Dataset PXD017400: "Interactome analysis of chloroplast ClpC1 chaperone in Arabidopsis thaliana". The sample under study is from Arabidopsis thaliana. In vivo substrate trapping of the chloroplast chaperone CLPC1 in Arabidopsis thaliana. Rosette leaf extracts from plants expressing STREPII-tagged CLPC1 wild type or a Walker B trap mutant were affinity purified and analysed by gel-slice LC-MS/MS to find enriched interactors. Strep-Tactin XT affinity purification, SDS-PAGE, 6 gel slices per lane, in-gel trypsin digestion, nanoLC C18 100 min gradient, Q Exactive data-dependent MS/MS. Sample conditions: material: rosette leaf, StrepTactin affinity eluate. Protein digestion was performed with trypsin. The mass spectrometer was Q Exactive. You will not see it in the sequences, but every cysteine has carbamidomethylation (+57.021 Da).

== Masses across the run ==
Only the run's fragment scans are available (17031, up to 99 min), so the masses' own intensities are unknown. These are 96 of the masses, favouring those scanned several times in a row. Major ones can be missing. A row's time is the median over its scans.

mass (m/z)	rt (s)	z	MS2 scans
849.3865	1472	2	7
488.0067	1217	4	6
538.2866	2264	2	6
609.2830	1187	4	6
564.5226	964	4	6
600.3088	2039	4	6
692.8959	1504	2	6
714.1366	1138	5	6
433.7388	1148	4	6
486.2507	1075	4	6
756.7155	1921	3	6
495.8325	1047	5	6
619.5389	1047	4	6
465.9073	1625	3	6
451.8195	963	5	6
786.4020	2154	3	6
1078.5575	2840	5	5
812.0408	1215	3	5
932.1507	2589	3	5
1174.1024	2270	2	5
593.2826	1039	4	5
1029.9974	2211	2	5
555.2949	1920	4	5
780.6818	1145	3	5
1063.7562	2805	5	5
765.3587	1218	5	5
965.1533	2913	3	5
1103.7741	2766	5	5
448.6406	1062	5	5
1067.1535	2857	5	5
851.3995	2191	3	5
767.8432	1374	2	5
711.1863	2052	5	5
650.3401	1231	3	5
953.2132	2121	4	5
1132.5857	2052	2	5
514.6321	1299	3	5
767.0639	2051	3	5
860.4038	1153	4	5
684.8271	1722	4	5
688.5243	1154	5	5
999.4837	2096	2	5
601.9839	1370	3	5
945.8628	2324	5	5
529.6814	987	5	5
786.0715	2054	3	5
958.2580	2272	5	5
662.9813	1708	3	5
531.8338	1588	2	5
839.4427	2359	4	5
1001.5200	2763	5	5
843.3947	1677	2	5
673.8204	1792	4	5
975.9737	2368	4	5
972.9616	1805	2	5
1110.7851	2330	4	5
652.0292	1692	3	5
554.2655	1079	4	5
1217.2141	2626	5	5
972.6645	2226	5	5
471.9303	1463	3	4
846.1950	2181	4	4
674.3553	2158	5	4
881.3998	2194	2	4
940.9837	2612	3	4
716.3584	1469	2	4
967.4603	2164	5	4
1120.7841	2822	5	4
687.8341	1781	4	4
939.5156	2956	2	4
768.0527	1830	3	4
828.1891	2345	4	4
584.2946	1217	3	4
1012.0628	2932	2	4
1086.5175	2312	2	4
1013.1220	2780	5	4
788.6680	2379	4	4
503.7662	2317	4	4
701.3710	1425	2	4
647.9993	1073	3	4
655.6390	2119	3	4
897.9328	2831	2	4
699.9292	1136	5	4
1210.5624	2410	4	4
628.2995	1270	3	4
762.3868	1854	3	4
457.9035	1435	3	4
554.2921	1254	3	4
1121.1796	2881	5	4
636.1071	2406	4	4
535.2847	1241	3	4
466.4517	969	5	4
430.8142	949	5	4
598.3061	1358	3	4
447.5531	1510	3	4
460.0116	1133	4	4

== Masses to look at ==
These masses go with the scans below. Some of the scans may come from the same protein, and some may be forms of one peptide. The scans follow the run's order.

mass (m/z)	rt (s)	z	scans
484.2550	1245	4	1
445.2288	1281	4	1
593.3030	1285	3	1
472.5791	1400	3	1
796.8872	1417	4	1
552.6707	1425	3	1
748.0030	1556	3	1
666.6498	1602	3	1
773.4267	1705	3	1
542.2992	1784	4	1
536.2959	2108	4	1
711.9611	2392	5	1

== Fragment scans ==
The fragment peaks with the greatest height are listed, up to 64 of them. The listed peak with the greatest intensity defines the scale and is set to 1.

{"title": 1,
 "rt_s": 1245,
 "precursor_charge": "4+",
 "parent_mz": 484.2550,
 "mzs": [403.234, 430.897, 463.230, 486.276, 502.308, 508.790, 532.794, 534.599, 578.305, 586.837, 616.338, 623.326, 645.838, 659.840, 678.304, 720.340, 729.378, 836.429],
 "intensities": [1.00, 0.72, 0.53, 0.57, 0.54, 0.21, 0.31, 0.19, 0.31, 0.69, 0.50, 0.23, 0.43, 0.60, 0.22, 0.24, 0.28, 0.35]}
Ion assignments:
- y3 +VER, 403.23
- y4 +V, 502.31
- y5 +N, 616.34
- y7 +GY, 836.43
- b4, 486.28
- b5 +H, 623.33
- b10++, 578.31
- b11++ +Y, 659.84
Proposed peptide: RISEHAEKFGYNVVER
Chance of being right: 0.90
Other candidates: -

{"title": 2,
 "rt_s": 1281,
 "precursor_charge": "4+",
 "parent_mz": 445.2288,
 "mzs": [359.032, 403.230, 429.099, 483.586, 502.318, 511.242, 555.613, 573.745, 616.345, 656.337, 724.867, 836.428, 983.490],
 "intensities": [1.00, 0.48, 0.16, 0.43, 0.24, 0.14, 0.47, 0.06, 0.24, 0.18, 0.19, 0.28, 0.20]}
Relative to scan 1, this peptide measures about 156.10 Da lighter. Shared peaks include that scan's y3, y5 and y7.
Ion assignments:
- y3 +VER, 403.23
- y5 +NV, 616.35
- y7 +GY, 836.43
- y8 +F, 983.49
- y11++ +AEK, 656.34
- y12++ +H, 724.87
- y12+++, 483.59
- y14+++ +SE, 555.61
Proposed peptide: ISEHAEKFGYNVVER
Chance of being right: 0.99
Other candidates: -

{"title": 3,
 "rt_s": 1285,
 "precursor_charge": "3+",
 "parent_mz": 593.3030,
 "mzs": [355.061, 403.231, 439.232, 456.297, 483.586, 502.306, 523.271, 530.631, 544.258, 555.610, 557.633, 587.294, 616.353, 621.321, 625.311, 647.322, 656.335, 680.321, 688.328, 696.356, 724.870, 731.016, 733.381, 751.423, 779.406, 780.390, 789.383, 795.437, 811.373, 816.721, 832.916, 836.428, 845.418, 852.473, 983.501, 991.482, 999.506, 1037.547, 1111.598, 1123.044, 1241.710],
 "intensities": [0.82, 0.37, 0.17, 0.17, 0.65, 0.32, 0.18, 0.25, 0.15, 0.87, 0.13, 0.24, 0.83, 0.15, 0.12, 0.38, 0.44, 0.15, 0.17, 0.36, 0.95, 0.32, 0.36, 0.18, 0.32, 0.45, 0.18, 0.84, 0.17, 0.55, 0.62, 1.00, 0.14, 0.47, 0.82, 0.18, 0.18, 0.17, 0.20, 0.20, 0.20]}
Same neutral mass as scan 2, in a different charge state and at about the same time. The peaks in common include scan 2's y3, y5, y7, y8, y11++, y12++, y12+++ and y14+++.
Ion assignments:
- y3 +VER, 403.23
- y4 +V, 502.31
- y5 +N, 616.35
- y6 +Y, 779.41
- y7 +G, 836.43
- y8 +F, 983.50
- y9 +K, 1111.60
- y11++ +AE, 656.34
- y12++ +H, 724.87
- y12+++, 483.59
- y13++ +E, 789.38
- y14++ +S, 832.92
- y14+++, 555.61
- b9, 999.51
- b12++ +YNV, 688.33
- y11-H2O++, 647.32
- y13-H2O++, 780.39
- parent-H2O+++, 587.29
Proposed peptide: ISEHAEKFGYNVVER
Chance of being right: 0.99
Other candidates: -

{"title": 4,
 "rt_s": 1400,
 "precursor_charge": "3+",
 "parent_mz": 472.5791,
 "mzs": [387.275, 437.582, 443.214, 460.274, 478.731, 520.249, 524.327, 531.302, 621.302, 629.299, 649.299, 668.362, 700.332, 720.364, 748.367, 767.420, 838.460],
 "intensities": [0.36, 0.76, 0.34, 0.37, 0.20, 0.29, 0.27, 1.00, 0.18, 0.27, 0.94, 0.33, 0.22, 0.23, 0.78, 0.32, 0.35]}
Ion assignments:
- y3 +VWR, 460.27
- y4 +A, 531.30
- y5 +H, 668.36
- y6 +V, 767.42
- b4, 520.25
- b5 +E, 649.30
- b6 +V, 748.37
- b7++ +H, 443.21
- b8++ +A, 478.73
- b10++ +VW, 621.30
- a6, 720.36
Proposed peptide: FRTDEVHAVWR
Chance of being right: 0.99
Other candidates: -

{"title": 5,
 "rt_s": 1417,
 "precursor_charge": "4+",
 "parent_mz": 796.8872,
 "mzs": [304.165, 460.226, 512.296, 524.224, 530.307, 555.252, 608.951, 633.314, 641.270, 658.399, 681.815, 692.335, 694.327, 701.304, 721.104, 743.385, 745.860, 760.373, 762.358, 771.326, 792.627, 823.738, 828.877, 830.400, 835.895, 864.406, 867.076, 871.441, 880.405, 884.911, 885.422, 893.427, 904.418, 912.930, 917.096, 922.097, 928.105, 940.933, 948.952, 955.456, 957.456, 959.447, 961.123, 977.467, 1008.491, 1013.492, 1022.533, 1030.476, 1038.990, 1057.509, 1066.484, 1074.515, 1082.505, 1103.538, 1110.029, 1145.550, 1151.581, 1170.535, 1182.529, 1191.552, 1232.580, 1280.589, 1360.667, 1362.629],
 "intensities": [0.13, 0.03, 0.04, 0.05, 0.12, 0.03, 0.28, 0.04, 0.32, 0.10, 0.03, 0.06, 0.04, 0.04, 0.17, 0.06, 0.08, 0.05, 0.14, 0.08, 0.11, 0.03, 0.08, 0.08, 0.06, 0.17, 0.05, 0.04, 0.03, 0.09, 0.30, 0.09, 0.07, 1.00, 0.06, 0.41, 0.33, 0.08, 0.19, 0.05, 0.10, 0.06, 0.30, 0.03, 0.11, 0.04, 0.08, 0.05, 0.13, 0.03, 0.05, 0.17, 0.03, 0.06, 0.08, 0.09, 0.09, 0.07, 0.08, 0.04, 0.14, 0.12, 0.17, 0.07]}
Ion assignments:
- y4, 530.31
- y5 +K, 658.40
- y8 +SNY, 1022.53
- y9 +E, 1151.58
- y13++, 762.36
- y14++ +F, 835.90
- y15++ +G, 864.41
- y16++ +P, 912.93
- y16+++, 608.95
- y20++, 1170.54
- y23+++ +GEK, 885.42
- y24+++ +Q, 928.11
- y25+++ +V, 961.12
- y26++++ +V, 745.86
- b3 +FGV, 304.17
- b10, 1103.54
- b11 +E, 1232.58
- b12 +K, 1360.67
- b22++, 1182.53
- y4-H2O, 512.30
- y16-NH3++, 904.42
- b9-NH3, 957.46
- parent-NH3++++, 792.63
Proposed peptide: FGVVQGEKEEEKPGFGGEEESNYKQLNR
Chance of being right: 0.99
Other candidates: -

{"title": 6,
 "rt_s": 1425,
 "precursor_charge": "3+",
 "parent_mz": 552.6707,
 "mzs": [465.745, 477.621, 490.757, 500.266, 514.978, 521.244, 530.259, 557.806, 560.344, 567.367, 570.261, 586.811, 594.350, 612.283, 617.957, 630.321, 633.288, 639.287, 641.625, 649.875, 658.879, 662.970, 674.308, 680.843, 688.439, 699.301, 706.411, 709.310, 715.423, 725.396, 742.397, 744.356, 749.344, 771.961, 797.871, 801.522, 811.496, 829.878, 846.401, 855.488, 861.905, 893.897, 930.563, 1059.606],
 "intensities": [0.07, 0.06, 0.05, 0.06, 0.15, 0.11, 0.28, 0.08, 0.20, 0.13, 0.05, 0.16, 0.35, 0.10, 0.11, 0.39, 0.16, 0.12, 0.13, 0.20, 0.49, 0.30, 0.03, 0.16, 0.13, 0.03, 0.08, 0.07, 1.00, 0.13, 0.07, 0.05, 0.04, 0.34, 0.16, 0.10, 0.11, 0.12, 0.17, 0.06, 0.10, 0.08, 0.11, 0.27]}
Ion assignments:
- y6, 560.34
- y7 +K, 688.44
- y8 +L, 801.52
- y9 +E, 930.56
- y10 +E, 1059.61
- y11++ +K, 594.35
- y12++ +E, 658.88
- y13++ +I, 715.42
- y14++ +L, 771.96
- y14+++, 514.98
- b7, 855.49
- y12-H2O++, 649.88
- y13-H2O++, 706.41
Proposed peptide: LLIEKEELKTVAAAK
Chance of being right: 0.99
Other candidates: -

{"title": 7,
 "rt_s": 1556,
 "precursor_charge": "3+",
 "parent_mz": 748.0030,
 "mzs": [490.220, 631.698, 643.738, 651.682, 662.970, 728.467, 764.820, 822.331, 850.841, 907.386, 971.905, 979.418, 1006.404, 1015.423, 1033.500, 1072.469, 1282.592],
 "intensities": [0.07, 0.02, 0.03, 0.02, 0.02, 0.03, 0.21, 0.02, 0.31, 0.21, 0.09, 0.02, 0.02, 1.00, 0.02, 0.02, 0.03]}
Ion assignments:
- y7, 979.42
- y7++, 490.22
- y12++, 764.82
- y13++ +D, 822.33
- y14++ +G, 850.84
- y15++ +L, 907.39
- y16++ +E, 971.91
- y17++ +S, 1015.42
Proposed peptide: VISELGDSAFEDQCGR(me)CER
Chance of being right: 0.25
Other candidates: VISELGDSAFEDQCGRCE(me)R 0.10

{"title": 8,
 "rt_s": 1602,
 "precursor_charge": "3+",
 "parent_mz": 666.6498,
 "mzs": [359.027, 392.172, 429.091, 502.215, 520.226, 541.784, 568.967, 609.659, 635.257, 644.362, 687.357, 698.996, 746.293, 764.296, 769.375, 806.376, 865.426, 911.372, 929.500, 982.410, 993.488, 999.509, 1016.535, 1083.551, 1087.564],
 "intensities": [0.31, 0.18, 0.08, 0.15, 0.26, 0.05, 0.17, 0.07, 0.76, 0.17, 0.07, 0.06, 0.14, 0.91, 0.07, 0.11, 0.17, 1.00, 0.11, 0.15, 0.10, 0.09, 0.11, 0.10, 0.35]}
Ion assignments:
- y3 +CGR, 392.17
- y4 +Q, 520.23
- y5 +D, 635.26
- y6 +E, 764.30
- y7 +F, 911.37
- y8 +A, 982.41
- b6, 644.36
- b9 +LGD, 929.50
- b10 +S, 1016.54
- b11 +A, 1087.56
- y6-H2O, 746.29
- b10-NH3, 999.51
Proposed peptide: SKVISELGDSAFEDQCGR
Chance of being right: 0.90
Other candidates: -

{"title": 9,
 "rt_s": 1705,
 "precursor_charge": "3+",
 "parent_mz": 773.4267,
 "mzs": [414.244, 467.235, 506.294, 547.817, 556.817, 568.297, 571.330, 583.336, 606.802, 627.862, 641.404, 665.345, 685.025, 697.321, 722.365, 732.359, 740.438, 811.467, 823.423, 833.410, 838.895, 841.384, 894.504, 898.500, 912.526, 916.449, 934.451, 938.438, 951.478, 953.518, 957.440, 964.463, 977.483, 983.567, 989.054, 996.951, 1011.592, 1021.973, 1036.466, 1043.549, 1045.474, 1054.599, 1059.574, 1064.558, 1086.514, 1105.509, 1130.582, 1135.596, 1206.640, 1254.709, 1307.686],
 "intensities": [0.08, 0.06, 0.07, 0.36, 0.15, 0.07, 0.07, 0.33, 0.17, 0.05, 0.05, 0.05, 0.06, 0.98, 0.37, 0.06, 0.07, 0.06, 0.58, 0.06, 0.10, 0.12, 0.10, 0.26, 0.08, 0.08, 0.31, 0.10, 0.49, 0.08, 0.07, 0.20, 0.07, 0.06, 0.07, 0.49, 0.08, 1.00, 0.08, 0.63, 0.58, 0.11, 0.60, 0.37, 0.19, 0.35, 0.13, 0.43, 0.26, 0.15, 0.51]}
Ion assignments:
- y6, 665.35
- y7 +G, 722.37
- y8 +T, 823.42
- y9 +Q, 951.48
- y10 +L, 1064.56
- y11 +A, 1135.60
- y11++, 568.30
- y12 +A, 1206.64
- y13 +T, 1307.69
- y21++, 1059.57
- b7, 641.40
- b9 +EQ, 898.50
- b10 +I, 1011.59
- b10++, 506.29
- b11++ +T, 556.82
- b13 +AA, 1254.71
- b13++, 627.86
- y9-NH3, 934.45
- y9-H2O++, 467.24
- b11-H2O++, 547.82
- b12-H2O++, 583.34
Proposed peptide: TVAAAKVEQITAALQTGTSSDKK
Chance of being right: 0.99
Other candidates: -

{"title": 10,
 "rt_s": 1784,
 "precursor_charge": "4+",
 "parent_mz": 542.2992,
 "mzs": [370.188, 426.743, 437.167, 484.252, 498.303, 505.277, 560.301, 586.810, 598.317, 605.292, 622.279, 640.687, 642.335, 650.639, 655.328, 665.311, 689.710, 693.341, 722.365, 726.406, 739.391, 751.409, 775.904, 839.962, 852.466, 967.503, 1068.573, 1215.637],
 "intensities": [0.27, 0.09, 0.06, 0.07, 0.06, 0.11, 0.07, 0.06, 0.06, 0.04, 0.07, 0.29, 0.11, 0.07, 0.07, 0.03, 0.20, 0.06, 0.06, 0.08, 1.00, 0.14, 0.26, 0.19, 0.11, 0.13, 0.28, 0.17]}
Ion assignments:
- y4, 505.28
- y5 +H, 642.34
- y6 +P, 739.39
- y7 +I, 852.47
- y7++, 426.74
- y8 +D, 967.50
- y8++, 484.25
- y12++, 655.33
- y15++ +GAL, 775.90
- y16++ +K, 839.96
- y16+++, 560.30
- y19+++ +GAL, 640.69
- y20+++ +F, 689.71
- y6-NH3, 722.37
- b12-H2O, 1068.57
Proposed peptide: VFGALKGALDGGLDIPHSDKR
Chance of being right: 0.99
Other candidates: -

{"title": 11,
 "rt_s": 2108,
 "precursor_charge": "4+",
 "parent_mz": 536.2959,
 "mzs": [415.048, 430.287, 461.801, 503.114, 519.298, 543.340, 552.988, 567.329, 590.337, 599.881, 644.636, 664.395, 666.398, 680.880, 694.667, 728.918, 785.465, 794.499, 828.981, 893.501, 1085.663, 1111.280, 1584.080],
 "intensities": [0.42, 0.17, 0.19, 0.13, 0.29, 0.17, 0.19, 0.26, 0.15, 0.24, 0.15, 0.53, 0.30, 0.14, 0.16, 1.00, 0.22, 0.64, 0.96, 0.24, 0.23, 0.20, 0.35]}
Ion assignments:
- y5, 567.33
- y6 +V, 666.40
- y7 +K, 794.50
- y8++ +K, 461.80
- y9 +Y, 1085.66
- y9++, 543.34
- y10++ +L, 599.88
- y11++ +E, 664.40
- y12++ +E, 728.92
- y13++ +I, 785.47
- y14++ +S, 828.98
- y14+++, 552.99
- y15++ +E, 893.50
Proposed peptide: GVEAESIEELYKKVHAAIR
Chance of being right: 0.99
Other candidates: -

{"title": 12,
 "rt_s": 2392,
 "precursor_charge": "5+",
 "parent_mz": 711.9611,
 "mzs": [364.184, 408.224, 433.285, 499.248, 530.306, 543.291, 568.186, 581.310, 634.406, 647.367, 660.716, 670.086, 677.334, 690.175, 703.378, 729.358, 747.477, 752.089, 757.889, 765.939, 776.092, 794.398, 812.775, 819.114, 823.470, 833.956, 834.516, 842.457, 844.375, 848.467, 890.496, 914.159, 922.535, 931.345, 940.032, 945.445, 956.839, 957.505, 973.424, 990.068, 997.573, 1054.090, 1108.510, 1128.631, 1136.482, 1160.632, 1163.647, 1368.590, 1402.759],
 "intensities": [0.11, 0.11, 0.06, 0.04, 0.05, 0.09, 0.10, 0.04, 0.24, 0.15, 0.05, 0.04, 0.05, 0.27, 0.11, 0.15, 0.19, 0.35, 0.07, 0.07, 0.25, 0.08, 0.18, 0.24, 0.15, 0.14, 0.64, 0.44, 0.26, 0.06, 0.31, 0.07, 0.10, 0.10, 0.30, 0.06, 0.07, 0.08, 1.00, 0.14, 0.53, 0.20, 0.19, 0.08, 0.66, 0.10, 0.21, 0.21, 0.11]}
Ion assignments:
- y4, 433.29
- y7 +YNI, 823.47
- y8 +V, 922.54
- y9++ +H, 530.31
- y15++, 833.96
- y16++ +L, 890.50
- y17++ +V, 940.03
- y19++ +EV, 1054.09
- y20+++ +F, 752.09
- y23+++ +AEA, 842.46
- y26+++ +EDV, 956.84
- b3 +SYL, 364.18
- b7, 931.35
Proposed peptide: SYLYCEDVAEAFEVVLHKGEVGHVYNIGTKK picked at isotope +1
Chance of being right: 0.90
Other candidates: -

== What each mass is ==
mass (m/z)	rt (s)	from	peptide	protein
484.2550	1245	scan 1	RISEHAEKFGYNVVER	MAP1B
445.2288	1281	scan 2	ISEHAEKFGYNVVER	MAP1B
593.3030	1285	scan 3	ISEHAEKFGYNVVER	MAP1B
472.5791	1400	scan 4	FRTDEVHAVWR	GCP2
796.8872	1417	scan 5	FGVVQGEKEEEKPGFGGEEESNYKQLNR	NDF5
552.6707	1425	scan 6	LLIEKEELKTVAAAK	BCA1
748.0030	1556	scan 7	VISELGDSAFEDQCGR(me)CER (only a guess)	BCA1, if the peptide is right
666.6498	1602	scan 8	SKVISELGDSAFEDQCGR	BCA1
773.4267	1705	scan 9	TVAAAKVEQITAALQTGTSSDKK	BCA1
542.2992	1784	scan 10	VFGALKGALDGGLDIPHSDKR	RPL5A (or a close relative)
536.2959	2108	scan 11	GVEAESIEELYKKVHAAIR	RPL5A
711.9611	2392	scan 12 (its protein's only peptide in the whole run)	SYLYCEDVAEAFEVVLHKGEVGHVYNIGTKK picked at isotope +1	RHM1 (rests on one peptide)

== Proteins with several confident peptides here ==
- Scans 1, 2 and 3: 2 peptides of Methionine aminopeptidase 1B, chloroplastic (MAP1B, Q9FV52). These scans cover residues 271-286 of its 369 residues.
- Scans 6, 8 and 9: 3 peptides of Beta carbonic anhydrase 1, chloroplastic (BCA1, P27140). These scans cover residues 93-124 and 262-279 of its 347 residues. Scan 7 may belong here too.
- Scans 10 and 11: 2 peptides of Large ribosomal subunit protein uL18z (RPL5A, Q8LBI1). These scans cover residues 158-178 and 229-247 of its 301 residues. 1 of the peptides could also come from a close relative.